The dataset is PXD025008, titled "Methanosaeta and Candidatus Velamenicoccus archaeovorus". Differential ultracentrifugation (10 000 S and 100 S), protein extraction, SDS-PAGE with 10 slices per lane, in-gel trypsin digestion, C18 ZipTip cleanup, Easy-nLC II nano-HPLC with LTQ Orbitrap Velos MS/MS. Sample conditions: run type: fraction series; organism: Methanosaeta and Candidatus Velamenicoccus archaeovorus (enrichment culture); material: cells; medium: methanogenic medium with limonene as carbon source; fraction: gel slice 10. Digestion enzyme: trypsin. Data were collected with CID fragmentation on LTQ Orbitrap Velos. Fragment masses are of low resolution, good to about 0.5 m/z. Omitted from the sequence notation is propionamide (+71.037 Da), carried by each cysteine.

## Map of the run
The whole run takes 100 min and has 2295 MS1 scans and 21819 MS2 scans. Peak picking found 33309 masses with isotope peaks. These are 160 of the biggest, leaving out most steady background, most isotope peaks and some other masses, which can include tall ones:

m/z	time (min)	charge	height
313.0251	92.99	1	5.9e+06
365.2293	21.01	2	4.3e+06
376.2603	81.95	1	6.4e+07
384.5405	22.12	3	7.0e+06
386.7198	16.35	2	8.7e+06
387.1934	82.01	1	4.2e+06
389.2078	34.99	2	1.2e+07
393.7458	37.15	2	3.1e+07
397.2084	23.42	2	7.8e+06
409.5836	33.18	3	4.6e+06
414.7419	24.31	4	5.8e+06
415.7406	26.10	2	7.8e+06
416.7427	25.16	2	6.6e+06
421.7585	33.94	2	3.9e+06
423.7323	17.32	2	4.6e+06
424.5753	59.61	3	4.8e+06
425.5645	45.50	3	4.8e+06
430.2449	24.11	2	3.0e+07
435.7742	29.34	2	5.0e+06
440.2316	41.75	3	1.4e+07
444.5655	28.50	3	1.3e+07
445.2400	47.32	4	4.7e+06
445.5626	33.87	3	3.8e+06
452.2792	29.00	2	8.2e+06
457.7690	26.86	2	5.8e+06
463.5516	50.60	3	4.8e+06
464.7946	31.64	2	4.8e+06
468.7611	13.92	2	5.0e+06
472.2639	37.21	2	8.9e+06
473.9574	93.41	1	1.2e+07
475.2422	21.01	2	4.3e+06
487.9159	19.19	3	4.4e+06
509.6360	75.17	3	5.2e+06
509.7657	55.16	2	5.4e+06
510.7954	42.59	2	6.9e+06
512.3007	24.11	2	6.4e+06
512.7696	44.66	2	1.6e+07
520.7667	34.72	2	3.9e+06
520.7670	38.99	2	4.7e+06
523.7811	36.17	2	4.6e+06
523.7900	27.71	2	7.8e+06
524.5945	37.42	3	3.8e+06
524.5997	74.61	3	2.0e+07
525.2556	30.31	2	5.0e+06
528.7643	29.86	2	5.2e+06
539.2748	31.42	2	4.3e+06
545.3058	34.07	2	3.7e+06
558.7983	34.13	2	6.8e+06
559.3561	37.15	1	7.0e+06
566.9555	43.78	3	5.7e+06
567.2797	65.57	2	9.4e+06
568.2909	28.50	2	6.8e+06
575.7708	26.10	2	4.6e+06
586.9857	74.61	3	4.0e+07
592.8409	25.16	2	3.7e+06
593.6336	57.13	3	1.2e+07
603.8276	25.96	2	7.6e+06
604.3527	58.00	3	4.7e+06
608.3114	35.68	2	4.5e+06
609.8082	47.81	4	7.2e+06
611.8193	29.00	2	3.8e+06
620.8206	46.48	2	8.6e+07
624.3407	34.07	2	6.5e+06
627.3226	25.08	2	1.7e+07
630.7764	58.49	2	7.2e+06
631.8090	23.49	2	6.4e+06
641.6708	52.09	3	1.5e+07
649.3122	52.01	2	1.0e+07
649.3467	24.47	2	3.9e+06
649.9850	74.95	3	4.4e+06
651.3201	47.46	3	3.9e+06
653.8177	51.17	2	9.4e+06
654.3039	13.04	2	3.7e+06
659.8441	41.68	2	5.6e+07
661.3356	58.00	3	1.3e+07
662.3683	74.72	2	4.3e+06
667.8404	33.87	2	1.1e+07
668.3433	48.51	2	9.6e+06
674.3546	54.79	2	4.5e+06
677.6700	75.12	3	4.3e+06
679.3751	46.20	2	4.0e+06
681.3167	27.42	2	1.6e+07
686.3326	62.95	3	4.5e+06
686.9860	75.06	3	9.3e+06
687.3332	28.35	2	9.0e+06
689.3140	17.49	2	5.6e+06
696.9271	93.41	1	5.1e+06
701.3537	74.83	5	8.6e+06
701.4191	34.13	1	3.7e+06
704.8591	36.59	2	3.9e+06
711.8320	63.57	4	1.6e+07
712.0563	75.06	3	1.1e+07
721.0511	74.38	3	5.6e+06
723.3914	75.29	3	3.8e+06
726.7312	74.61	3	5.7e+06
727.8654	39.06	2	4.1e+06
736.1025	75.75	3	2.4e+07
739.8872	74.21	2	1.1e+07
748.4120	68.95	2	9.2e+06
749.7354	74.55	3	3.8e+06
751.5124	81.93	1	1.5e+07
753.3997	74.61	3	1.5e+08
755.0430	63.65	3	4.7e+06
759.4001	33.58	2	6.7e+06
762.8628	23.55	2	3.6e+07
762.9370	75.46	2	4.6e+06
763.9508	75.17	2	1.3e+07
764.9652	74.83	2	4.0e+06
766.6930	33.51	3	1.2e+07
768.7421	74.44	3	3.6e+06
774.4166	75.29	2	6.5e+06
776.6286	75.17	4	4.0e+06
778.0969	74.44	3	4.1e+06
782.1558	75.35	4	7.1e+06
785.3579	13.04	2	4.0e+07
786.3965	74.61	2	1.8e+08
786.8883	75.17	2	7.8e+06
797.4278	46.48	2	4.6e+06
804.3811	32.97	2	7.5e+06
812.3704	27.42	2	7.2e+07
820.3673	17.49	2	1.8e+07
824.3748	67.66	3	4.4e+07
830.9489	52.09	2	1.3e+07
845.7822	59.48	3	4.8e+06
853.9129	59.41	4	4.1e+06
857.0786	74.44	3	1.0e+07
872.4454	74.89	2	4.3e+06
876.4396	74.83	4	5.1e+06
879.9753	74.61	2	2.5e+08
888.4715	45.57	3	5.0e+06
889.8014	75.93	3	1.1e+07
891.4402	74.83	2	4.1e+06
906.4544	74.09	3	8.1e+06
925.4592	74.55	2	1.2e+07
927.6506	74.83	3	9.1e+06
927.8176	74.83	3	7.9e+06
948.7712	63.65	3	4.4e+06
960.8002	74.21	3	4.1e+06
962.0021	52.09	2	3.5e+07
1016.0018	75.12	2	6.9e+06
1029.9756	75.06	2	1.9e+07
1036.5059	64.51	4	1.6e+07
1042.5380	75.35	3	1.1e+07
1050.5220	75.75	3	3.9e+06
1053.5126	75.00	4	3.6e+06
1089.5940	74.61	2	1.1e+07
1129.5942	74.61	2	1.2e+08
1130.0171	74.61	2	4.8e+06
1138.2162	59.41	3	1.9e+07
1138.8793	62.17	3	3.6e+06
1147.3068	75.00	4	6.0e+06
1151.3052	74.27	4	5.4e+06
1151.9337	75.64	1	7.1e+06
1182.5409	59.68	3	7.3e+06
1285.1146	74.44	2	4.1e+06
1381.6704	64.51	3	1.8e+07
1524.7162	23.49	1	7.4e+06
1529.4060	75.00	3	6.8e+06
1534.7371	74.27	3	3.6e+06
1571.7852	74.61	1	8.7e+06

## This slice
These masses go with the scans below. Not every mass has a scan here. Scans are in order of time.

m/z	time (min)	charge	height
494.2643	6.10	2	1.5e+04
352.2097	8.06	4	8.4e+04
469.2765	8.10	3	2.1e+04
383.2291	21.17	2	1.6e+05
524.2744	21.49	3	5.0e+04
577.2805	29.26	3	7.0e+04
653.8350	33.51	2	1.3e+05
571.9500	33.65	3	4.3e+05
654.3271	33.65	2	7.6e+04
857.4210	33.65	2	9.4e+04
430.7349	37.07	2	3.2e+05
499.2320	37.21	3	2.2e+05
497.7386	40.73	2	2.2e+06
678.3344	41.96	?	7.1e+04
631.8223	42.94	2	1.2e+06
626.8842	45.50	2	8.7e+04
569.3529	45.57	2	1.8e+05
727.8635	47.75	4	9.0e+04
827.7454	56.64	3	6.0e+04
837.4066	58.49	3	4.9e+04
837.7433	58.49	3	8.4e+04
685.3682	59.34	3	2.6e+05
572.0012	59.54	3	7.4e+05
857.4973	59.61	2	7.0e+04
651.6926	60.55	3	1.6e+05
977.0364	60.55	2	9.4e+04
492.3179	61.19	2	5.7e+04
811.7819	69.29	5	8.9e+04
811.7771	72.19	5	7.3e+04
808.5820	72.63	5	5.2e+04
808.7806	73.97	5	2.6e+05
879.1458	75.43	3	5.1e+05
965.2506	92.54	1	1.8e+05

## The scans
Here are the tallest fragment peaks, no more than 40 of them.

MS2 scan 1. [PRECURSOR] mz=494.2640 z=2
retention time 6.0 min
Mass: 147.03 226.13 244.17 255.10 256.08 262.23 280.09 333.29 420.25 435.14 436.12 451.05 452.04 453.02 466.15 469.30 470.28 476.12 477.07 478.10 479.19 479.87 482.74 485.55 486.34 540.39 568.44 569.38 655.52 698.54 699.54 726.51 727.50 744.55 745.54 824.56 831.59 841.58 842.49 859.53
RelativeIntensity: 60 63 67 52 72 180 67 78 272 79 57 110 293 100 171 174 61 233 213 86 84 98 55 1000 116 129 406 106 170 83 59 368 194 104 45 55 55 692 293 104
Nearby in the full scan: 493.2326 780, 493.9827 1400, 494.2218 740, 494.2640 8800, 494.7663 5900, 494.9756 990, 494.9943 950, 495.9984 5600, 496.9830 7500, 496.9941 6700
Matched peaks: {"y1 +K": 147.03, "y2 +D": 262.23, "y3 +A": 333.29, "y4 +S": 420.25, "y7 +PQV": 744.55, "y8 +S": 831.59, "b4": 469.30, "b5 +V": 568.44, "b6 +S": 655.52, "b7 +A": 726.51, "b8 +D": 841.58, "b2-H2O": 226.13, "b8-NH3": 824.56, "a5": 540.39, "a7": 698.54, "p-H2O²⁺": 485.55, "b4+i": 470.28, "b5+i": 569.38, "b7+i": 727.50, "y7+i": 745.54, "b8+i": 842.49}
Rank 1: RSPQVSADK
How sure: 99%

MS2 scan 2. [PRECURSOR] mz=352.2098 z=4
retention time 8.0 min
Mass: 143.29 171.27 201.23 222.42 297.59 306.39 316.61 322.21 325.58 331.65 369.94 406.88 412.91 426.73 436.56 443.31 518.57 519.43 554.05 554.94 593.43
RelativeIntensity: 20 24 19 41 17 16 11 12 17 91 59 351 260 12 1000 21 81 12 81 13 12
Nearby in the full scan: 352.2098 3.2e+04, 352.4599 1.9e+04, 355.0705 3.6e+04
Matched peaks: {"y5": 443.31, "y5²⁺": 222.42, "y11²⁺": 518.57, "y12²⁺ +A": 554.05, "y13³⁺ +E": 412.91, "y14³⁺ +A": 436.56, "b2 +VA": 171.27, "y13-H2O³⁺": 406.88, "a2": 143.29}
Rank 1: VAEAPAKKPAPAAGK
How sure: 98%

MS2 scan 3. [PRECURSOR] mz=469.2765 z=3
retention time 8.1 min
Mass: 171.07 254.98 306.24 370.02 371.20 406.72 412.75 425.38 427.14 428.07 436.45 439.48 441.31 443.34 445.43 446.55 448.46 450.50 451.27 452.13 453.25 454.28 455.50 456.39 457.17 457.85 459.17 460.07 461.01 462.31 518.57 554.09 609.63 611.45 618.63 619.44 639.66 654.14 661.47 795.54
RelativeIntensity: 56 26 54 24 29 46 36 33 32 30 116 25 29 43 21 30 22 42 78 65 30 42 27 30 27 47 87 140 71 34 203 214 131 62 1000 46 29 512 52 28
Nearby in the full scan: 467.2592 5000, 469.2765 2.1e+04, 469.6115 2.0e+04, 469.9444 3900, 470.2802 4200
Same neutral mass as scan 2, at another charge and at about the same time. Recurring here: scan 2's b2, y5, y11²⁺, y12²⁺ and y14³⁺.
Matched peaks: {"y5": 443.34, "y7 +PA": 611.45, "y7²⁺": 306.24, "y11²⁺": 518.57, "y12²⁺ +A": 554.09, "y13²⁺ +E": 618.63, "y14²⁺ +A": 654.14, "y14³⁺": 436.45, "b2 +VA": 171.07, "b4 +EA": 371.20, "b8": 795.54, "y13-H2O²⁺": 609.63}
Rank 1: VAEAPAKKPAPAAGK
How sure: 99%

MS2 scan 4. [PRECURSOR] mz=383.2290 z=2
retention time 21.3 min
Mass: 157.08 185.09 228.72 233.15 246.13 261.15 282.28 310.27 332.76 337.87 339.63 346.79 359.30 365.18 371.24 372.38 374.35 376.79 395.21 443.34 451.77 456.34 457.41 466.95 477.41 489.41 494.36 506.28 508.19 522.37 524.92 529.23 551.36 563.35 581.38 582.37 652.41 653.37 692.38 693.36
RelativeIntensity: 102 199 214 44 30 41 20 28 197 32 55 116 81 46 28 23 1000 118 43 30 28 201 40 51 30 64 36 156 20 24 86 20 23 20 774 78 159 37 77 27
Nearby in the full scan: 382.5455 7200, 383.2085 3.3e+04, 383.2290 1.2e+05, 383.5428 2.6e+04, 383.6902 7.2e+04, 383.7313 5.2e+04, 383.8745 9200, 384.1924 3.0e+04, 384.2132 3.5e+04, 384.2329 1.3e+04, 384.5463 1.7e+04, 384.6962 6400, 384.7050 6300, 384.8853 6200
Matched peaks: {"y2 +YK": 310.27, "y4 +AL": 494.36, "y5 +S": 581.38, "y6 +A": 652.41, "b2 +LA": 185.09, "b5 +SAL": 456.34, "y4-NH3": 477.41, "y5-H2O": 563.35, "a2": 157.08, "p-H2O²⁺": 374.35, "b5+i": 457.41, "y5+i": 582.37, "y6+i": 653.37}
Rank 1: LASALYK
How sure: 95%

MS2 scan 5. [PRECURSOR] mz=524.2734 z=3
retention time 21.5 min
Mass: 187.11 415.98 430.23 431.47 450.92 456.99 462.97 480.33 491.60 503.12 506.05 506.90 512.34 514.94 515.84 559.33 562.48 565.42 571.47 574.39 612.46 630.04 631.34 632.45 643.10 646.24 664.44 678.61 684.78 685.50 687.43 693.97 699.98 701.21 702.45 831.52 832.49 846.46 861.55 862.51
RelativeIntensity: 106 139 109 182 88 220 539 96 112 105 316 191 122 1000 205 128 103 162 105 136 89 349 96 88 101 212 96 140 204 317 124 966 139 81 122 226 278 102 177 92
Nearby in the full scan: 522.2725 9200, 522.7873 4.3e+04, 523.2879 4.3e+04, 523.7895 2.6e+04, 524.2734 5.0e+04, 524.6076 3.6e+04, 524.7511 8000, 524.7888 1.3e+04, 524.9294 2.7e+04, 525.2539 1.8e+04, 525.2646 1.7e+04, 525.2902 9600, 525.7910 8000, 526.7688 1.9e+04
Matched peaks: {"y3²⁺ +EPK": 187.11, "y4 +G": 430.23, "y5 +E": 559.33, "y6 +S": 646.24, "y8 +NA": 831.52, "y9²⁺ +K": 480.33, "y11²⁺ +GI": 565.42, "y12²⁺ +E": 630.04, "y13²⁺ +Q": 693.97, "b6": 612.46, "b11²⁺": 571.47, "b13²⁺ +GE": 664.44, "b11-H2O²⁺": 562.48, "y13³⁺ or b9²⁺": 462.97}
Rank 1: AIQEGIKNASEGEPK
How sure: 99%

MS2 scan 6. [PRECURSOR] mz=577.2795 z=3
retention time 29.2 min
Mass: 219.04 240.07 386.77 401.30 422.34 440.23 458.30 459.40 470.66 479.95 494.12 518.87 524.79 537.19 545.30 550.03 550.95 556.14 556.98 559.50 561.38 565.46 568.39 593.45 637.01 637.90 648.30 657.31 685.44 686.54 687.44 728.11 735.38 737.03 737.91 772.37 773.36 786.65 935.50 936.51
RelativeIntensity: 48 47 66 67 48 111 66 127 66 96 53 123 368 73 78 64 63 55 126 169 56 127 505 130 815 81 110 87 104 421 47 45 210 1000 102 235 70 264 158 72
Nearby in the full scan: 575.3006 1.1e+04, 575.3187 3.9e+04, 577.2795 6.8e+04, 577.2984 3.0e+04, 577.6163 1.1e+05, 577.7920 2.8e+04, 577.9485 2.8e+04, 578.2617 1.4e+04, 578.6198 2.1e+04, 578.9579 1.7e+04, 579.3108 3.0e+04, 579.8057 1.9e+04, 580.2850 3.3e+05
Matched peaks: {"y4": 494.12, "y5 +Y": 657.31, "y6 +D": 772.37, "y6²⁺": 386.77, "y10²⁺": 593.45, "y11²⁺ +S": 637.01, "y12²⁺ +V": 686.54, "y13²⁺ +T": 737.03, "y14²⁺ +V": 786.65, "y14³⁺": 524.79, "b5": 458.30, "b6 +S": 545.30, "b10²⁺": 479.95, "b11²⁺ +D": 537.19, "b3-H2O": 240.07, "b5-H2O": 440.23, "y6+i": 773.36}
Rank 1: GTVTVSKEGVDYEAM[Oxidation]K
How sure: 99%

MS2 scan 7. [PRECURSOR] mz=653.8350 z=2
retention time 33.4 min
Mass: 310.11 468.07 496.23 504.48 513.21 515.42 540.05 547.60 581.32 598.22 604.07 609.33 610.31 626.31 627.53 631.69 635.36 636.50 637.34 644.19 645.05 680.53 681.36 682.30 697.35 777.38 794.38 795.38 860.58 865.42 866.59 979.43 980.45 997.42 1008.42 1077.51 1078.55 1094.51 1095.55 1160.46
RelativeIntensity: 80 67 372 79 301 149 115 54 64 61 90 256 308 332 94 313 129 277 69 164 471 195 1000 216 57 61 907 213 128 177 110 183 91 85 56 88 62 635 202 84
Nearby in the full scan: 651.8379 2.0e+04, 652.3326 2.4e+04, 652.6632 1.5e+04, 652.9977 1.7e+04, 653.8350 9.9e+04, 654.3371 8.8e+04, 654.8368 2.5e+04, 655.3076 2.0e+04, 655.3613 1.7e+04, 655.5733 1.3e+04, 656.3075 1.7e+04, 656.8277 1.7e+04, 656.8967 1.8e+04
Matched peaks: {"y4": 496.23, "y5 +N": 610.31, "y6 +A": 681.36, "y7 +I": 794.38, "y8 +A": 865.42, "y9 +N": 979.43, "y10 +D": 1094.51, "y10²⁺": 547.60, "b5": 513.21, "b6 +I": 626.31, "b7 +A": 697.35, "b10 +NGE": 997.42, "b11 +Y": 1160.46, "y7-NH3": 777.38, "y10-NH3": 1077.51, "b6-NH3": 609.33, "y2 or b3-H2O": 310.11, "p-H2O²⁺": 645.05, "y6+i": 682.30, "y7+i": 795.38, "y8+i": 866.59, "y10-NH3+i": 1078.55, "y10+i": 1095.55}
Rank 1: VLDNAIANGEYK
How sure: 99%

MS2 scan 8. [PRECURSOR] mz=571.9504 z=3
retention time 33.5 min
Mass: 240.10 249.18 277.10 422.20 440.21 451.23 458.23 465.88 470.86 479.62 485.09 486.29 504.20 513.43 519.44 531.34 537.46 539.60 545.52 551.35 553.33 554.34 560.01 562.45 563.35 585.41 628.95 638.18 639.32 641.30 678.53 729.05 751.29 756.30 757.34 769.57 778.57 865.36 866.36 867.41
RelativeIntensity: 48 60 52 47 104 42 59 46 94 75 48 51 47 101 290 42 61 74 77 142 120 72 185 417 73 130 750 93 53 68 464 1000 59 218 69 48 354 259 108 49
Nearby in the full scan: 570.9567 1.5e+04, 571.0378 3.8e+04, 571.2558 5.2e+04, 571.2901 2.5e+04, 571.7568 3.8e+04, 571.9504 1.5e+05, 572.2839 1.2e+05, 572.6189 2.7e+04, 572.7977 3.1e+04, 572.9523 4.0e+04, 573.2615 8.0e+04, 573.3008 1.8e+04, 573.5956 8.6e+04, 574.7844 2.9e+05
Compared with scan 6, this peptide measures about 15.99 Da lighter. Recurring here: scan 6's b5 and b11²⁺. Shifted by that mass, divided by the ion's charge: that scan's y5 to 641.30, y6 to 756.30, y10²⁺ to 585.41, y11²⁺ to 628.95, y12²⁺ to 678.53.
Matched peaks: {"y5": 641.30, "y6 +D": 756.30, "y10²⁺": 585.41, "y11²⁺ +S": 628.95, "y12²⁺ +V": 678.53, "y13²⁺ +T": 729.05, "y14²⁺ +V": 778.57, "y14³⁺": 519.44, "y15³⁺ +T": 553.33, "b5": 458.23, "b11²⁺": 537.46, "b5-H2O": 440.21, "b10-H2O²⁺": 470.86, "y6+i": 757.34}
Rank 1: GTVTVSKEGVDYEAMK
How sure: 99%

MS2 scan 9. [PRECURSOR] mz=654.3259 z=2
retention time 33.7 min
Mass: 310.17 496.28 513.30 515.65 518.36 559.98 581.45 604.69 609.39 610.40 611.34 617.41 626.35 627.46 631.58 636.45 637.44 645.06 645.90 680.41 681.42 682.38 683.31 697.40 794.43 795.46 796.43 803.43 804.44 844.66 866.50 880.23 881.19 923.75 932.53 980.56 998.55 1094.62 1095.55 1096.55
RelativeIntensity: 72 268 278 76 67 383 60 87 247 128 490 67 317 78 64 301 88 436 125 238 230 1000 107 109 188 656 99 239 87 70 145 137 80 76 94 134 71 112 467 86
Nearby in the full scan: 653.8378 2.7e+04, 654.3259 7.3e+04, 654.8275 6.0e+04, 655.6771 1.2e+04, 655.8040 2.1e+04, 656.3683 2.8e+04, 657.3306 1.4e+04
Compared with scan 7, this peptide measures about 0.98 Da heavier. The peaks in common include that scan's b5, b6 and b7.
Matched peaks: {"y5": 611.34, "y6 +A": 682.38, "y7 +I": 795.46, "y8 +A": 866.50, "y9 +N": 980.56, "y10 +D": 1095.55, "b5": 513.30, "b6 +I": 626.35, "b7 +A": 697.40, "b10 +N[Deamidated]GE": 998.55, "b6-NH3": 609.39, "b7-NH3": 680.41, "b8-H2O": 794.43, "y4 or b5-NH3": 496.28, "p-H2O²⁺": 645.06, "b6-NH3+i": 610.40, "b6+i": 627.46, "y6+i": 683.31, "y7+i": 796.43, "y10+i": 1096.55}
Rank 1: VLDNAIAN[Deamidated]GEYK
How sure: 95%

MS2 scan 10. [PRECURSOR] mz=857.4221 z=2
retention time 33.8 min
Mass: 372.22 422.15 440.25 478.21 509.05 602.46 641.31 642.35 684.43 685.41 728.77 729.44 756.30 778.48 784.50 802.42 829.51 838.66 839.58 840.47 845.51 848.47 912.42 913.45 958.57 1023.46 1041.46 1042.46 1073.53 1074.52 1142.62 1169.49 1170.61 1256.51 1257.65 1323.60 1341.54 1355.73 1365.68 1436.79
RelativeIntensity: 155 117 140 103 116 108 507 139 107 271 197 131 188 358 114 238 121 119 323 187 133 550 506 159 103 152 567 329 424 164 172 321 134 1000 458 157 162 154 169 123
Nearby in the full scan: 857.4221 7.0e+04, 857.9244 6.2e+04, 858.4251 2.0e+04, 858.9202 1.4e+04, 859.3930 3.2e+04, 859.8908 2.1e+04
Same neutral mass as scan 8, in a different charge state and at about the same time. Shared peaks include scan 8's y5, y6, y13²⁺ and y14²⁺.
Matched peaks: {"y4": 478.21, "y5 +Y": 641.31, "y6 +D": 756.30, "y8 +GV": 912.42, "y9 +E": 1041.46, "y10 +K": 1169.49, "y11 +S": 1256.51, "y12 +V": 1355.73, "y13²⁺ +T": 728.77, "y14²⁺ +V": 778.48, "b8": 802.42, "b10 +GV": 958.57, "b11 +D": 1073.53, "b13 +YE": 1365.68, "b14 +A": 1436.79, "y9-H2O": 1023.46, "b5-H2O": 440.25, "b8-H2O or b15²⁺": 784.50, "p-H2O²⁺": 848.47, "y5+i": 642.35, "y8+i": 913.45, "y9+i": 1042.46, "b11+i": 1074.52, "y10+i": 1170.61, "y11+i": 1257.65}
Rank 1: GTVTVSKEGVDYEAMK
How sure: 99%

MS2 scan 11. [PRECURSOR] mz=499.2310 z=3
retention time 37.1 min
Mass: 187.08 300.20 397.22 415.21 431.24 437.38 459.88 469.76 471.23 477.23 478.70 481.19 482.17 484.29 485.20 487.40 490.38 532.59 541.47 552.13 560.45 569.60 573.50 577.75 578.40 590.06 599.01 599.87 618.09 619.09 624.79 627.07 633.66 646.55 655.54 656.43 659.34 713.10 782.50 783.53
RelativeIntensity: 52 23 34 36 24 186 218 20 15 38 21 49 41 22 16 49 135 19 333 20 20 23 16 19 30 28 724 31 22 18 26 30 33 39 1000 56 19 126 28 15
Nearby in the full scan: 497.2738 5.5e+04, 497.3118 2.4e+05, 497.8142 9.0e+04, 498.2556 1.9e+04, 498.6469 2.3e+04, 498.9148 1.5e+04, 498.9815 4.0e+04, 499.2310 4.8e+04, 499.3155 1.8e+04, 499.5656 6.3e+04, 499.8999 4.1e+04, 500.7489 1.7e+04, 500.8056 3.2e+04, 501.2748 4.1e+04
Matched peaks: {"y4": 484.29, "y7²⁺ +FTE": 431.24, "y8²⁺ +G": 459.88, "y9²⁺ +Y": 541.47, "y10²⁺ +D": 599.01, "y11²⁺ +I": 655.54, "y11³⁺": 437.38, "y12²⁺ +D": 713.10, "b2 +AD": 187.08, "b3 +I": 300.20, "b4 +D": 415.21, "b5 +Y": 578.40, "b7 +GF": 782.50, "b4-H2O": 397.22, "b7+i": 783.53}
Rank 1: ADIDYGFTEAHTR
How sure: 99%

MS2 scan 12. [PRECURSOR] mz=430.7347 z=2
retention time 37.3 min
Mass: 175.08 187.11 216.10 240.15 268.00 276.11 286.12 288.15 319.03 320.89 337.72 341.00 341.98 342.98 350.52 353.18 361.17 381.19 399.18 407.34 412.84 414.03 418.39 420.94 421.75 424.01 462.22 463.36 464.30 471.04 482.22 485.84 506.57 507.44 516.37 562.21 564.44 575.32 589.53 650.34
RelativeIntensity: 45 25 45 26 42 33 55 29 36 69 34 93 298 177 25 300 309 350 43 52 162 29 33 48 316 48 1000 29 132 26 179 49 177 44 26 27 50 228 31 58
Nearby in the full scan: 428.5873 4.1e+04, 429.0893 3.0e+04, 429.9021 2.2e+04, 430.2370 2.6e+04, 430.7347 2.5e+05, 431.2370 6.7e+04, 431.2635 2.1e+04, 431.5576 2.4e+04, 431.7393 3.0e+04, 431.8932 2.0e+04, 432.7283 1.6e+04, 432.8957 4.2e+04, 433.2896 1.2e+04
Matched peaks: {"y1 +R": 175.08, "y2 +W": 361.17, "y3 +T": 462.22, "y4 +I": 575.32, "y4²⁺": 288.15, "y5²⁺ +V": 337.72, "b2 +EG": 187.11, "b3 +V": 286.12, "b4 +I": 399.18, "b4-H2O": 381.19, "b5-H2O": 482.22, "p-H2O²⁺": 421.75, "y3+i": 463.36}
Rank 1: EGVITWR
How sure: 85%

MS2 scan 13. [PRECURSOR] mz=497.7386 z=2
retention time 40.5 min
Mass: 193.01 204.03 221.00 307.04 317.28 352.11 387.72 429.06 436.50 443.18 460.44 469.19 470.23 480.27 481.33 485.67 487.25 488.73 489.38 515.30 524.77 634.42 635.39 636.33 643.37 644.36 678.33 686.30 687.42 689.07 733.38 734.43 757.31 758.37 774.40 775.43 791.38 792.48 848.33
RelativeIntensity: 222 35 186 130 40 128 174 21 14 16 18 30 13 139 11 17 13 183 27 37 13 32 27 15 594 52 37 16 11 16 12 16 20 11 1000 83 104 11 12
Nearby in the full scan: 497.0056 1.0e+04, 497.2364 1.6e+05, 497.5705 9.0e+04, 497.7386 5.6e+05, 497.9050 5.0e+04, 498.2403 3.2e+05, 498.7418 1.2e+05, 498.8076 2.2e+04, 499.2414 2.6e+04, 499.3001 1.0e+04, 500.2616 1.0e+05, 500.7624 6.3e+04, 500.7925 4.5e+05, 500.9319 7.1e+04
Matched peaks: no ion series assigned
Rank 1: unassigned

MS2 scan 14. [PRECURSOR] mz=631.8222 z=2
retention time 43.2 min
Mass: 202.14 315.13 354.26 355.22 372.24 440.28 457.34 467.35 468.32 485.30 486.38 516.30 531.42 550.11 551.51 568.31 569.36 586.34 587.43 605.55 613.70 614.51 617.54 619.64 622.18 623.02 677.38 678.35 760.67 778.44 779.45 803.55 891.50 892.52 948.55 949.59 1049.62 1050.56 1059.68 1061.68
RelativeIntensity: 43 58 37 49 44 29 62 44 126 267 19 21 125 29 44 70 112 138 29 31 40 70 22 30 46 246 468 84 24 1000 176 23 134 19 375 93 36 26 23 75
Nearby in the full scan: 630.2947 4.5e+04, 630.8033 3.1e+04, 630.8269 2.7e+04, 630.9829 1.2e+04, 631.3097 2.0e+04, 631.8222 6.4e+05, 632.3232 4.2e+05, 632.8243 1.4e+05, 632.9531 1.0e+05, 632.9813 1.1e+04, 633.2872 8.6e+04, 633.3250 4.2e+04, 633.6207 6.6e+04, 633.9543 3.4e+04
Matched peaks: {"y6": 677.38, "y7 +T": 778.44, "y8 +I": 891.50, "y9 +G": 948.55, "y10 +L": 1061.68, "y10²⁺": 531.42, "b2 +SN": 202.14, "b3 +L": 315.13, "b4 +G": 372.24, "b5 +I": 485.30, "b6 +T": 586.34, "b10": 1059.68, "b4-H2O": 354.26, "b4-NH3": 355.22, "b5-H2O": 467.35, "b5-NH3": 468.32, "b6-H2O": 568.31, "b6-NH3": 569.36, "a5": 457.34, "p-H2O²⁺": 623.02, "b5+i": 486.38, "b6+i": 587.43, "y6+i": 678.35, "y7+i": 779.45, "y8+i": 892.52, "y9+i": 949.59}
Rank 1: SNLGITPFNDGK
How sure: 99%

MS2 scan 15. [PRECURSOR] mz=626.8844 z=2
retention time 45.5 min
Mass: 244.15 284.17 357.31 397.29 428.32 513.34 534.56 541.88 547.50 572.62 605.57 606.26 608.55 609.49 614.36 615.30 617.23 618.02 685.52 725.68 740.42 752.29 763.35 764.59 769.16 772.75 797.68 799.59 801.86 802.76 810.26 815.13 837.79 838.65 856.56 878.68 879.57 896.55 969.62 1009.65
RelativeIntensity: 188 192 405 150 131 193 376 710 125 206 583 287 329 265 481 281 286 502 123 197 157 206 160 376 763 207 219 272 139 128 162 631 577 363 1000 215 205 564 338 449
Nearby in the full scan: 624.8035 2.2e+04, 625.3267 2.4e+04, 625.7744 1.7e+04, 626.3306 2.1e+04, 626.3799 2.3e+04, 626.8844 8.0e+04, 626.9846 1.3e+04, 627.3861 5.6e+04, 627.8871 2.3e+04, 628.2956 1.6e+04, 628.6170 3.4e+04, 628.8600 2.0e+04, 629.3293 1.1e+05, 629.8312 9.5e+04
Matched peaks: {"y2 +PK": 244.15, "y3 +L": 357.31, "y5 +GV": 513.34, "y6 +T": 614.36, "y7 +A": 685.52, "y8 +N": 799.59, "y9 +G": 856.56, "y10 +I": 969.62, "y11²⁺ +L": 541.88, "b3 +AVL": 284.17, "b4 +I": 397.29, "b8": 740.42, "b10 +GV": 896.55, "b11 +L": 1009.65, "p-H2O²⁺": 618.02}
Rank 1: AVLIGNATGVLPK
How sure: 99%

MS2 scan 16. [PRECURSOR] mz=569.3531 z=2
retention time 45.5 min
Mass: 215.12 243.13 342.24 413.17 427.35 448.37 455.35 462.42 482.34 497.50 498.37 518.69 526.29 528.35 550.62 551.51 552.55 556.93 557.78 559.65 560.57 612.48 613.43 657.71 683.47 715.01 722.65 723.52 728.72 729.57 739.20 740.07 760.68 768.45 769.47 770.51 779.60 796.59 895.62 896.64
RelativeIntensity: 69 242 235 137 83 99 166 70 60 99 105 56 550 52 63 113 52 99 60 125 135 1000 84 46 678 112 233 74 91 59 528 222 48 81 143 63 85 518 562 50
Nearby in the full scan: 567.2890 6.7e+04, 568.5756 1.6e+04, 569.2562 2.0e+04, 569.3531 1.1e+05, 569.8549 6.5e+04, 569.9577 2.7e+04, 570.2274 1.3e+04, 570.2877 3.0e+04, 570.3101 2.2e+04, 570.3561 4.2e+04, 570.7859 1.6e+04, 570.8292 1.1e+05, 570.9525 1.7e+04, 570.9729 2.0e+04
Matched peaks: {"y6": 612.48, "y7 +A": 683.47, "y8 +I": 796.59, "y9 +V": 895.62, "y9²⁺": 448.37, "b2 +IE": 243.13, "b3 +V": 342.24, "b4 +I": 455.35, "b5 +A": 526.29, "b8 +PGV": 779.60, "a2": 215.12, "a4": 427.35, "y5-NH3 or a5": 498.37, "p-H2O²⁺": 560.57, "y6+i": 613.43, "y9+i": 896.64}
Rank 1: IEVIAPGVIAR
How sure: 99%

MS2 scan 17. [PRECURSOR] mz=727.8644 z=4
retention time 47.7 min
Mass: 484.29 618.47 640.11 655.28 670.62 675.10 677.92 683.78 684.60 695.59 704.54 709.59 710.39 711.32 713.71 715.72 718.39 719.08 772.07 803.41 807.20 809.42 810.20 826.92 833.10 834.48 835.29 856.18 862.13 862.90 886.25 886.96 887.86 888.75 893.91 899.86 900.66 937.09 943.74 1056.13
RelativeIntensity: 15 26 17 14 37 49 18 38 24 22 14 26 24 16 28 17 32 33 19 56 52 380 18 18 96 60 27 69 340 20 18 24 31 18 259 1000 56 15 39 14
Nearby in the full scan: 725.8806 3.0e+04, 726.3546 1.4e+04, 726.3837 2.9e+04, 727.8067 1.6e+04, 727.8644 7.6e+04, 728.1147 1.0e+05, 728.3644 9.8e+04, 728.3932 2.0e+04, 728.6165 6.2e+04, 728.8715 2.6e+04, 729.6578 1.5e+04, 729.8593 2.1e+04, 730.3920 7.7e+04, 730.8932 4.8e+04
Matched peaks: {"y11²⁺": 618.47, "y12²⁺ +M": 683.78, "y22³⁺": 809.42, "y23³⁺ +A": 833.10, "y24³⁺ +S": 862.13, "y25³⁺ +I": 899.86, "y25-NH3³⁺ or y25-H2O³⁺": 893.91}
Rank 1: VIISAPAKNEDGTFVMGVNEDKYDPAK
How sure: 90%

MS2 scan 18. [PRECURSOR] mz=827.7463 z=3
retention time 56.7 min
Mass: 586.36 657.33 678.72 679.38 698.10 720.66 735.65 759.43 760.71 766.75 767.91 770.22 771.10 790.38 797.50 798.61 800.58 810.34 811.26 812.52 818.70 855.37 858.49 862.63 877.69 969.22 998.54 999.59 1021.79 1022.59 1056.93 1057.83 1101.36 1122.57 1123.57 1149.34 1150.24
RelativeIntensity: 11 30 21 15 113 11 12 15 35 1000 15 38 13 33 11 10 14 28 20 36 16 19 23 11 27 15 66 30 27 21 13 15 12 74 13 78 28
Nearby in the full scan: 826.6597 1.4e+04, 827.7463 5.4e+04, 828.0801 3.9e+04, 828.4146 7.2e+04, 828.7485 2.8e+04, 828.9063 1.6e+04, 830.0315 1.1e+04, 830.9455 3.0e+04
Matched peaks: {"y8": 858.49, "y13²⁺": 770.22, "y15²⁺ +SQ": 877.69, "y17²⁺ +CN": 1021.79, "y20²⁺ +PSA": 1149.34, "y20³⁺": 766.75, "b14²⁺": 812.52}
Rank 1: LAPSACNSQPWHFIVVDEPATK
How sure: 90%

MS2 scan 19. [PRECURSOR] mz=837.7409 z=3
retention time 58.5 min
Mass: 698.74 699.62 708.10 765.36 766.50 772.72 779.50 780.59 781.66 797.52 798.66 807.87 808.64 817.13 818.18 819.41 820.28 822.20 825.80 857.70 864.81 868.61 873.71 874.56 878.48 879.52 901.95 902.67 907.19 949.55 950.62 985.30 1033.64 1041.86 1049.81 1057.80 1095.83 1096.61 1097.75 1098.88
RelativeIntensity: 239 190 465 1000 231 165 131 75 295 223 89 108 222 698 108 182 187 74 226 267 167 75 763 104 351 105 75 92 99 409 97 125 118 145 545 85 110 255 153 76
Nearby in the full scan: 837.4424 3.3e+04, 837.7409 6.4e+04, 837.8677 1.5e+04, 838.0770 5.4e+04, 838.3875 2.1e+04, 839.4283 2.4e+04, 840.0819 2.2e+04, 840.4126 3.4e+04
Matched peaks: {"y8": 765.36, "y9 +L": 878.48, "y10 +A": 949.55, "y11 +F": 1096.61, "y16²⁺": 857.70, "y17²⁺ +V": 907.19, "y18²⁺ +R": 985.30, "y19²⁺ +L": 1041.86, "b7": 797.52, "b12²⁺": 708.10, "b13²⁺ +F": 781.66, "b14²⁺ +A": 817.13, "b15²⁺ +L": 873.71, "b16²⁺ +G": 901.95, "b20²⁺": 1095.83, "b7-H2O": 779.50, "y8+i": 766.50, "b7-H2O+i": 780.59, "b7+i": 798.66, "y9+i": 879.52, "y10+i": 950.62, "y11+i": 1097.75}
Rank 1: EGEILRVPQDNYFALGDNSASSK at M+1
How sure: 50%
Close rivals: EGEILRVPQDN[Deamidated]YFALGDNSASSK - 35%; EGEILRVPQ[Deamidated]DNYFALGDNSASSK - 10%
Either deamidation, or the instrument picked a heavier isotope.

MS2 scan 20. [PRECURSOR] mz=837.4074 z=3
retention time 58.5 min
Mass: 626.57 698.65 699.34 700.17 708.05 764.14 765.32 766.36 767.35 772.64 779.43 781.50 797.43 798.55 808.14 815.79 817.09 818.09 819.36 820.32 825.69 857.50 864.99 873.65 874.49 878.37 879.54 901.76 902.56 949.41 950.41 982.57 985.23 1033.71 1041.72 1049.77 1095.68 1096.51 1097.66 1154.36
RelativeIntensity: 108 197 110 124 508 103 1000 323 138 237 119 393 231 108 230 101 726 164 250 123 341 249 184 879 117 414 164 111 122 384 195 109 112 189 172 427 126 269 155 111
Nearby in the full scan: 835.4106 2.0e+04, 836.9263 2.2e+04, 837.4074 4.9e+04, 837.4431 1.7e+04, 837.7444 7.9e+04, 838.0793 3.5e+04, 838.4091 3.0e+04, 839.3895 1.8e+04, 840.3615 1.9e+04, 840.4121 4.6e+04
Matched peaks: {"y8": 765.32, "y9 +L": 878.37, "y10 +A": 949.41, "y11 +F": 1096.51, "y16²⁺": 857.50, "y18²⁺ +RV": 985.23, "y19²⁺ +L": 1041.72, "b7": 797.43, "b11²⁺": 626.57, "b12²⁺ +Y": 708.05, "b13²⁺ +F": 781.50, "b14²⁺ +A": 817.09, "b15²⁺ +L": 873.65, "b20²⁺": 1095.68, "b7-H2O": 779.43, "y8+i": 766.36, "b7+i": 798.55, "y9+i": 879.54, "y10+i": 950.41, "y11+i": 1097.66}
Rank 1: EGEILRVPQDNYFALGDNSASSK
How sure: 99%

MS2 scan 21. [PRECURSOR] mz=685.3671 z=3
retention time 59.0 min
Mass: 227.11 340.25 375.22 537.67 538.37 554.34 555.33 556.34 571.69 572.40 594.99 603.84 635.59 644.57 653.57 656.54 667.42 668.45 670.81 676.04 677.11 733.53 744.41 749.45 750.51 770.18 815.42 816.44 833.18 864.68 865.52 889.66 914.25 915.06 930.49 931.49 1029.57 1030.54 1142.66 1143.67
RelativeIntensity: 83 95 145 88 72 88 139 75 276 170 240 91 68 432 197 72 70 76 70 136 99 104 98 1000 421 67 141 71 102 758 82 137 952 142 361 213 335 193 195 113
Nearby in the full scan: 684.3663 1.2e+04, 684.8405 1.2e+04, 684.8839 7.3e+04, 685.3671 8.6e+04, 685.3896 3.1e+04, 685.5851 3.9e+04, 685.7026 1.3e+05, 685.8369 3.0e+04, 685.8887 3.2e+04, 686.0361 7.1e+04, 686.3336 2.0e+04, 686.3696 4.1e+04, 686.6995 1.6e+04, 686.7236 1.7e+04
Matched peaks: {"y3 +EAR": 375.22, "y6 +PNY": 749.45, "y15²⁺": 864.68, "y16²⁺ +V": 914.25, "b5": 555.33, "b11²⁺": 603.84, "b12²⁺ +V": 653.57, "b11-H2O²⁺": 594.99, "b12-H2O²⁺": 644.57}
Rank 1: NLVDIKPPDITVPNYEAR
How sure: 90%

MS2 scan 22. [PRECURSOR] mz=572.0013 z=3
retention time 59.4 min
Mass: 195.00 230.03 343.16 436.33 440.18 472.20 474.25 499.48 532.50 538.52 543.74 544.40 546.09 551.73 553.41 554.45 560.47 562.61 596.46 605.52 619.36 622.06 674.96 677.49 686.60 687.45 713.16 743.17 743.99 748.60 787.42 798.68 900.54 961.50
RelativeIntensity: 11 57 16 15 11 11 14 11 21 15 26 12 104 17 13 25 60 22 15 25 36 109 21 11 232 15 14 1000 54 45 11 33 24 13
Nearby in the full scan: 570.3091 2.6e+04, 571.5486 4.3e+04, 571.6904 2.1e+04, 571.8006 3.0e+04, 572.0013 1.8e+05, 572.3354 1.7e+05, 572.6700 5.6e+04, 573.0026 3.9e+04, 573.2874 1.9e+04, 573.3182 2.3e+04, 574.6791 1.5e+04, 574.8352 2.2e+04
Matched peaks: {"y5": 619.36, "y9²⁺": 543.74, "y11²⁺ +GV": 622.06, "y12²⁺ +E": 686.60, "y13²⁺ +L": 743.17, "b2 +TQ": 230.03}
Rank 1: TQLEGVLLIKPEAFR
How sure: 90%

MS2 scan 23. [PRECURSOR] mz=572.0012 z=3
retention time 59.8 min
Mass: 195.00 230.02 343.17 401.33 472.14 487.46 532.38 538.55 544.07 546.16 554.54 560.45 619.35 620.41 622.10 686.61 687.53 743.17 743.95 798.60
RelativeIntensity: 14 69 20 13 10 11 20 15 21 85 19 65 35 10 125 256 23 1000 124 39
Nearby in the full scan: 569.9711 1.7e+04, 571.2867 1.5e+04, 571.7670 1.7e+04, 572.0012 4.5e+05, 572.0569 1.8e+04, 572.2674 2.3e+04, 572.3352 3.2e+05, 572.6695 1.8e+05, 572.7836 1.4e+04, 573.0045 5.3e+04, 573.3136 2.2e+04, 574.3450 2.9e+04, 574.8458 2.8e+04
The same precursor as scan 22 and at about the same time. Shared peaks include scan 22's b2, y5, y9²⁺, y11²⁺, y12²⁺ and y13²⁺.
Matched peaks: {"y5": 619.35, "y9²⁺": 544.07, "y11²⁺ +GV": 622.10, "y12²⁺ +E": 686.61, "y13²⁺ +L": 743.17, "b2 +TQ": 230.02, "b3 +L": 343.17, "y5+i": 620.41}
Rank 1: TQLEGVLLIKPEAFR
How sure: 90%

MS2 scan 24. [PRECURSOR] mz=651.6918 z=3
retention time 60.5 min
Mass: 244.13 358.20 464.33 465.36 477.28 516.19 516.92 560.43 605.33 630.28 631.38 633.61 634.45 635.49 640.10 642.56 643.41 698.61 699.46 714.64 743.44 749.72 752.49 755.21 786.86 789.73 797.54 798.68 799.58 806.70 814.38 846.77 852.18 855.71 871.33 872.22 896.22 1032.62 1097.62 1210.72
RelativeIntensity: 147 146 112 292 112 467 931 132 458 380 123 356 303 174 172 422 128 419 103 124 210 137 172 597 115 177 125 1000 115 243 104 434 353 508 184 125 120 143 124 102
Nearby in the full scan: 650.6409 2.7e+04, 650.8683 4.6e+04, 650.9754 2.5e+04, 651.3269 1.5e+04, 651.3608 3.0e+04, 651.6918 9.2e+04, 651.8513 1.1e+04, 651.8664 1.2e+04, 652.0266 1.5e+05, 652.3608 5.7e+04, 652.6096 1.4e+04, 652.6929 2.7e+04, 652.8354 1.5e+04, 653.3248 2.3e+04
Matched peaks: {"y2 +PK": 244.13, "y3 +N": 358.20, "y5 +AS": 516.19, "y6 +N": 630.28, "y7 +I": 743.44, "y9²⁺ +AL": 464.33, "y15²⁺": 714.64, "y16²⁺ +A": 749.72, "y17²⁺ +L": 806.70, "y18²⁺ +E": 871.33, "b12": 1097.62, "b13 +L": 1210.72, "b16²⁺ +INA": 755.21, "b17²⁺ +S": 798.68, "b18²⁺ +N": 855.71, "b8 or y17-H2O²⁺": 797.54, "y6+i": 631.38}
Rank 1: VLELAGTIGDGALINASNPK
How sure: 99%

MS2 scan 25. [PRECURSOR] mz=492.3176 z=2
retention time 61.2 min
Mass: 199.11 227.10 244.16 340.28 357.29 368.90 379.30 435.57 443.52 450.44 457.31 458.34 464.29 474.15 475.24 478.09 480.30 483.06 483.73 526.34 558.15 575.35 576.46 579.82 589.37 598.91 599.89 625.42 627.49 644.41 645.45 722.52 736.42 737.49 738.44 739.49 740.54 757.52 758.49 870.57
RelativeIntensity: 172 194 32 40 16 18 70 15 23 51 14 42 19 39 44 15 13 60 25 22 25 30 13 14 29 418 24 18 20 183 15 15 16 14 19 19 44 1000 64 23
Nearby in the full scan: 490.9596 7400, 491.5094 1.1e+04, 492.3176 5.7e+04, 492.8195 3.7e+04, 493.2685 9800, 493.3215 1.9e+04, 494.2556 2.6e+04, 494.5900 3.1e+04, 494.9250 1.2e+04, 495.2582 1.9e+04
Matched peaks: {"y2 +PK": 244.16, "y3 +L": 357.29, "y4 +T": 458.34, "y5 +W": 644.41, "y6 +L": 757.52, "y6²⁺": 379.30, "y7 +I": 870.57, "b4": 526.34, "b6 +TL": 740.54, "a2": 199.11, "b2 or y2-NH3": 227.10, "y5+i": 645.45, "y6+i": 758.49}
Rank 1: LILWTLPK
How sure: 99%

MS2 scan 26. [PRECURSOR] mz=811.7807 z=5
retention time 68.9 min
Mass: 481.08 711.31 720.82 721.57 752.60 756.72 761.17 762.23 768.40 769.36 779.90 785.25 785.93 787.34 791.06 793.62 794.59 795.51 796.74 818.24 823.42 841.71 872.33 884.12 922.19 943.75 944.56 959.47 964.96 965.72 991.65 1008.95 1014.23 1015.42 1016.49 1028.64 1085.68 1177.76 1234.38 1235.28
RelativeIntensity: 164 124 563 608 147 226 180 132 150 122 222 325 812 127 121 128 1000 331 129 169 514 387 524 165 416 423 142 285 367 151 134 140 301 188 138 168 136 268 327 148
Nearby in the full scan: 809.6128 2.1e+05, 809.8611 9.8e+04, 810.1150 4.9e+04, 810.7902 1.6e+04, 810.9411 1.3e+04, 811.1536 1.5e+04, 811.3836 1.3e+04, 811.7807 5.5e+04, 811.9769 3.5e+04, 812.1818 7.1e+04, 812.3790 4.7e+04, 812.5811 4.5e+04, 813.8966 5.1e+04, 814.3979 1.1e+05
Matched peaks: {"y13²⁺": 720.82, "y14²⁺ +F": 794.59, "y17²⁺ +NAL": 943.75, "y26³⁺": 964.96, "b6": 787.34, "b13²⁺": 818.24, "b17²⁺": 1028.64, "b20²⁺ +INA": 1177.76, "b21²⁺ +L": 1234.38, "b22³⁺ +F": 872.33, "b7 or y24³⁺": 884.12, "y9 or b26³⁺": 1014.23}
Rank 1: NYHAWDPMFENQTNGHIINALFPQSNAHNIDLM[Oxidation]GK at M+1
How sure: 40%
Close rivals: NYHAWDPMFENQTN[Deamidated]GHIINALFPQSNAHNIDLM[Oxidation]GK - 25%; NYHAWDPMFEN[Deamidated]QTNGHIINALFPQSNAHNIDLM[Oxidation]GK - 10%

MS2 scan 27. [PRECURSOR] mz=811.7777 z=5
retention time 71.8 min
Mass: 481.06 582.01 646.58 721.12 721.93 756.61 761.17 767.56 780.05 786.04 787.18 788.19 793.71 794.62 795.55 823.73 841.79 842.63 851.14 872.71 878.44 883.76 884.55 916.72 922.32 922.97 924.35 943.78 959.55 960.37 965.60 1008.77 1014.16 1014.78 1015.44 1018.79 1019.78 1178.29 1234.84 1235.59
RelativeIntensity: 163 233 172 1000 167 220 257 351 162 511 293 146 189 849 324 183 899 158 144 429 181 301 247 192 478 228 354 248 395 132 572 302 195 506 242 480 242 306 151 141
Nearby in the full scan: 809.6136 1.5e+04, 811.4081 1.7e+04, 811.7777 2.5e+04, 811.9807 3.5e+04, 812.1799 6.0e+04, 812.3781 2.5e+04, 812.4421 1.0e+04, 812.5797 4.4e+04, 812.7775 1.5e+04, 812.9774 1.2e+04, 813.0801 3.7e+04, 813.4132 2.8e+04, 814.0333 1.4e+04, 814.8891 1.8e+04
Matched peaks: {"y9": 1014.78, "y13²⁺": 721.12, "y14²⁺ +F": 794.62, "y15²⁺ +L": 851.14, "y23³⁺": 841.79, "y25³⁺ +NQ": 922.32, "y26³⁺ +E": 965.60, "b8": 1015.44, "b9²⁺ +F": 582.01, "b10²⁺ +E": 646.58, "b12²⁺ +NQ": 767.56, "b20²⁺": 1178.29, "b20³⁺": 786.04, "b21²⁺ +L": 1234.84, "b21³⁺": 823.73, "b22³⁺ +F": 872.71, "y17²⁺ or y8": 943.78}
Rank 1: NYHAWDPMFENQTN[Deamidated]GHIINALFPQSNAHNIDLM[Oxidation]GK
How sure: 50%
Close rivals: NYHAWDPMFEN[Deamidated]QTNGHIINALFPQSNAHNIDLM[Oxidation]GK - 10%; NYHAWDPMFENQTNGHIIN[Deamidated]ALFPQSNAHNIDLM[Oxidation]GK - 5%; NYHAWDPMFENQTNGHIINALFPQSNAHN[Deamidated]IDLM[Oxidation]GK - 5%
The peaks do not settle the modification site.

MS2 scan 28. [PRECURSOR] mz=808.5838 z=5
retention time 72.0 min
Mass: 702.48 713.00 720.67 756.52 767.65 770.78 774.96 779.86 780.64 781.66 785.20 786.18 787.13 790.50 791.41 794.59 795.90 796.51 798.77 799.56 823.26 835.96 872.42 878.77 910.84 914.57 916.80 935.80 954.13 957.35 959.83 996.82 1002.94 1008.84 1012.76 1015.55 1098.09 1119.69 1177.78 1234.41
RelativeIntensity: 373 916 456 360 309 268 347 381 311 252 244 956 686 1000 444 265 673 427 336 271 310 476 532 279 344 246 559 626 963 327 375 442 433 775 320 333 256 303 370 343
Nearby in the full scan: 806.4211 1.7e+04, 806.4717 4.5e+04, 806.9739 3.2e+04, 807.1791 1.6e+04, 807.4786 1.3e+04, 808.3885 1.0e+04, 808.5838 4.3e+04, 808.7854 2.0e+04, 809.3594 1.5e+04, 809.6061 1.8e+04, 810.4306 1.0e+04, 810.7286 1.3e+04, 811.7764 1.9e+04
Matched peaks: {"y7": 790.50, "y17²⁺": 935.80, "b8": 1015.55, "b20²⁺": 1177.78, "b21²⁺ +L": 1234.41, "y24³⁺ or y16²⁺": 878.77, "y7+i": 791.41}
Rank 1: NYHAWDPMFENQTNGHIINALFPQSNAHNIDLMGK at M+1
How sure: 65%
Close rivals: NYHAWDPMFENQTN[Deamidated]GHIINALFPQSNAHNIDLMGK - 10%
Either deamidation, or the instrument picked a heavier isotope.

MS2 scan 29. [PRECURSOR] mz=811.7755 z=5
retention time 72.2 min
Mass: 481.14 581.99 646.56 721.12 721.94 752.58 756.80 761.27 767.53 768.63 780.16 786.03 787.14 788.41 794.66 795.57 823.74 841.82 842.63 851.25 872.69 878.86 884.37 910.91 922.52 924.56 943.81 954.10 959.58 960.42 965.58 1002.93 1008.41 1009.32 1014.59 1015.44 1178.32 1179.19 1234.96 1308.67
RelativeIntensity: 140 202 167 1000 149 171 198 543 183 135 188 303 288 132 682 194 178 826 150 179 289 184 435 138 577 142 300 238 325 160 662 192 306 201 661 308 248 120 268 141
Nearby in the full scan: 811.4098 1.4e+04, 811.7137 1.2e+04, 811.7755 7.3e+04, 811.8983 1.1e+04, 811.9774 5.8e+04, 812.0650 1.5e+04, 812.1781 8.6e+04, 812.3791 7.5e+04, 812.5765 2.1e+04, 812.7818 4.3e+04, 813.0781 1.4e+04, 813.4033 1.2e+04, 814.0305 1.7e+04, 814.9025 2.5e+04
Matched peaks: {"y9": 1014.59, "y13²⁺": 721.12, "y14²⁺ +F": 794.66, "y15²⁺ +L": 851.25, "y17²⁺ +NA": 943.81, "y23³⁺": 841.82, "y25³⁺ +NQ": 922.52, "y26³⁺ +E": 965.58, "b7": 884.37, "b9²⁺ +MF": 581.99, "b10²⁺ +E": 646.56, "b12²⁺ +NQ": 767.53, "b20²⁺": 1178.32, "b20³⁺": 786.03, "b21²⁺ +L": 1234.96, "b21³⁺": 823.74, "b22³⁺ +F": 872.69, "y7-H2O": 788.41}
Rank 1: NYHAWDPMFENQTN[Deamidated]GHIINALFPQSNAHNIDLM[Oxidation]GK
How sure: 40%
Close rivals: NYHAWDPMFENQTNGHIINALFPQSNAHN[Deamidated]IDLM[Oxidation]GK - 10%; NYHAWDPMFENQTNGHIINALFPQSN[Deamidated]AHNIDLM[Oxidation]GK - 10%; NYHAWDPMFEN[Deamidated]QTNGHIINALFPQSNAHNIDLM[Oxidation]GK - 5%
The peaks do not settle the modification site.

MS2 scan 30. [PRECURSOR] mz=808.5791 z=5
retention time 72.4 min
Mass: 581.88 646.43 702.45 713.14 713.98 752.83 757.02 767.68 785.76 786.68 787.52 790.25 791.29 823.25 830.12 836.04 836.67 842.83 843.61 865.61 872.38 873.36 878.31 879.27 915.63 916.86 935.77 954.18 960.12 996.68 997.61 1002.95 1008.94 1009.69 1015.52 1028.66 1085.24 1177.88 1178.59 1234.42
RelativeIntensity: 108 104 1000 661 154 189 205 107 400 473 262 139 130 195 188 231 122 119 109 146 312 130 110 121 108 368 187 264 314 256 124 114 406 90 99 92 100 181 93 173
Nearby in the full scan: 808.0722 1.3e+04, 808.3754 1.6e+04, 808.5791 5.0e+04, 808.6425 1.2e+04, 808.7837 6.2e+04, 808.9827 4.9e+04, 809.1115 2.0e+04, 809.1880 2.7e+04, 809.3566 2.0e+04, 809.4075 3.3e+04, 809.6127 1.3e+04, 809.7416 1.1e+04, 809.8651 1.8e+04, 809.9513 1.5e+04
Matched peaks: {"y7": 790.25, "y13²⁺": 713.14, "y14²⁺ +F": 786.68, "y17²⁺ +NAL": 935.77, "y25³⁺": 916.86, "y26³⁺ +E": 960.12, "y27³⁺ +F": 1008.94, "b8": 1015.52, "b9²⁺ +F": 581.88, "b10²⁺ +E": 646.43, "b20²⁺": 1177.88, "b20³⁺": 785.76, "b21²⁺ +L": 1234.42, "b22³⁺ +F": 872.38}
Rank 1: NYHAWDPMFENQTN[Deamidated]GHIINALFPQSNAHNIDLMGK
How sure: 45%
Close rivals: NYHAWDPMFENQTNGHIIN[Deamidated]ALFPQSNAHNIDLMGK - 10%; NYHAWDPMFEN[Deamidated]QTNGHIINALFPQSNAHNIDLMGK - 10%; NYHAWDPMFENQTNGHIINALFPQSNAHN[Deamidated]IDLMGK - 5%
The peaks do not settle the modification site.

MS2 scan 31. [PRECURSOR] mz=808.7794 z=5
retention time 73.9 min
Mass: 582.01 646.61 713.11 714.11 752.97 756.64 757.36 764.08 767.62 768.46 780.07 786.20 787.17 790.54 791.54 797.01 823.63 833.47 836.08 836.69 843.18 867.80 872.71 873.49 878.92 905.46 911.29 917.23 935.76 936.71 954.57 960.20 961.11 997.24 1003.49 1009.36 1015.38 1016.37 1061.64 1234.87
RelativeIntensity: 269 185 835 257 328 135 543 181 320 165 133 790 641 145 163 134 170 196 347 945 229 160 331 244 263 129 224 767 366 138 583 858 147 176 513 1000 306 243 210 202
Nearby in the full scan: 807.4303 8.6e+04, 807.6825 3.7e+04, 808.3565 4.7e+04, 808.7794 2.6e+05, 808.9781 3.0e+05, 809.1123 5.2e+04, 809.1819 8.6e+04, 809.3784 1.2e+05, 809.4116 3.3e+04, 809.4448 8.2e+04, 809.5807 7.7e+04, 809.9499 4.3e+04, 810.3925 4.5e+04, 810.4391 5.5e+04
Matched peaks: {"y7": 790.54, "y13²⁺": 713.11, "y15²⁺ +LF": 843.18, "y17²⁺ +NA": 935.76, "y25³⁺": 917.23, "y26³⁺ +E": 960.20, "b8": 1015.38, "b9²⁺ +F": 582.01, "b10²⁺ +E": 646.61, "b12²⁺ +NQ": 767.62, "b21²⁺": 1234.87, "b21³⁺": 823.63, "b22³⁺ +F": 872.71, "y24³⁺ or y16²⁺": 878.92, "b8+i": 1016.37}
Rank 1: NYHAWDPMFENQTN[Deamidated]GHIINALFPQSNAHNIDLMGK at M+1
How sure: 45%
Close rivals: NYHAWDPMFENQTNGHIIN[Deamidated]ALFPQSNAHNIDLMGK at M+1 - 15%; NYHAWDPMFEN[Deamidated]QTNGHIINALFPQSNAHNIDLMGK at M+1 - 10%

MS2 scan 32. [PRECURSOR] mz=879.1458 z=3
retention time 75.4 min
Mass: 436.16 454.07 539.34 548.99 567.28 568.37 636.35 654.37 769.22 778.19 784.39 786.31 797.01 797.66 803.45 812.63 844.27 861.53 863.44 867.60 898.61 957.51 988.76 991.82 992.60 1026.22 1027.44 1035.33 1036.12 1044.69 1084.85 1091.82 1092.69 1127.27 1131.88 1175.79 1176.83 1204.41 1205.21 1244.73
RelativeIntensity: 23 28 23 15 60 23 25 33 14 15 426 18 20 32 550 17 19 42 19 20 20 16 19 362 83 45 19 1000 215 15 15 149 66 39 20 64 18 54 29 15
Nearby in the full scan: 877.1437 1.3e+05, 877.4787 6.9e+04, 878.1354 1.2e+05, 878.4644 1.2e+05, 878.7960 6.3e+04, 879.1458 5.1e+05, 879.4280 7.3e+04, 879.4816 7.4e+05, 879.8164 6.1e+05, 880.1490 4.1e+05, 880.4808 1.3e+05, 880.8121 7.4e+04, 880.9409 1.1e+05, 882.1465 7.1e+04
Matched peaks: {"y17²⁺": 991.82, "y18²⁺ +S": 1035.33, "y19²⁺ +I": 1091.82, "y20²⁺ +A": 1127.27, "y21²⁺ +P": 1175.79, "y21³⁺": 784.39, "y22²⁺ +G": 1204.41, "b5": 454.07, "b6 +I": 567.28, "b7 +S": 654.37, "y18-H2O²⁺": 1026.22, "b5-H2O": 436.16, "b7-H2O": 636.35, "a6": 539.34, "y22³⁺ or y14-H2O²⁺": 803.45, "b6+i": 568.37}
Rank 1: DLGPAISPFNSFLHLQGLETLPLR
How sure: 90%

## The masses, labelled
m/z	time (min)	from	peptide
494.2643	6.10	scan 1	RSPQVSADK
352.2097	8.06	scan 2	VAEAPAKKPAPAAGK
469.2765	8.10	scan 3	VAEAPAKKPAPAAGK
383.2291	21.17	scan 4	LASALYK
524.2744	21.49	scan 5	AIQEGIKNASEGEPK
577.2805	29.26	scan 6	GTVTVSKEGVDYEAM[Oxidation]K
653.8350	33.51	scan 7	VLDNAIANGEYK
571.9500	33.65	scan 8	GTVTVSKEGVDYEAMK
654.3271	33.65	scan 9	VLDNAIAN[Deamidated]GEYK
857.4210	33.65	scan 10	GTVTVSKEGVDYEAMK
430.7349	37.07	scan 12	EGVITWR
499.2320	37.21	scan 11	ADIDYGFTEAHTR
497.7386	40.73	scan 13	unlabelled
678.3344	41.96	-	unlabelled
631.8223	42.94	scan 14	SNLGITPFNDGK
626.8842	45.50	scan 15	AVLIGNATGVLPK
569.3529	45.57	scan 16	IEVIAPGVIAR
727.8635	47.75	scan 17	VIISAPAKNEDGTFVMGVNEDKYDPAK
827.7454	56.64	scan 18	LAPSACNSQPWHFIVVDEPATK
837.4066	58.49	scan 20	EGEILRVPQDNYFALGDNSASSK
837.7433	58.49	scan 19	EGEILRVPQDNYFALGDNSASSK at M+1 (uncertain)
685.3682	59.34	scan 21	NLVDIKPPDITVPNYEAR
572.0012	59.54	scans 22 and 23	TQLEGVLLIKPEAFR
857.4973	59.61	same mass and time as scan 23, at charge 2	TQLEGVLLIKPEAFR
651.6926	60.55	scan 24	VLELAGTIGDGALINASNPK
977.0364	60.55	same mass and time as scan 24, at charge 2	VLELAGTIGDGALINASNPK
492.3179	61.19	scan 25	LILWTLPK
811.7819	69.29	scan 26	NYHAWDPMFENQTNGHIINALFPQSNAHNIDLM[Oxidation]GK at M+1 (only a guess)
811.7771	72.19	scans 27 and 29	NYHAWDPMFENQTN[Deamidated]GHIINALFPQSNAHNIDLM[Oxidation]GK (only a guess)
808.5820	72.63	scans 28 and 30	NYHAWDPMFENQTNGHIINALFPQSNAHNIDLMGK at M+1 (uncertain)
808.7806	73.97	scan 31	NYHAWDPMFENQTN[Deamidated]GHIINALFPQSNAHNIDLMGK at M+1 (only a guess)
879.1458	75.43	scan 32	DLGPAISPFNSFLHLQGLETLPLR
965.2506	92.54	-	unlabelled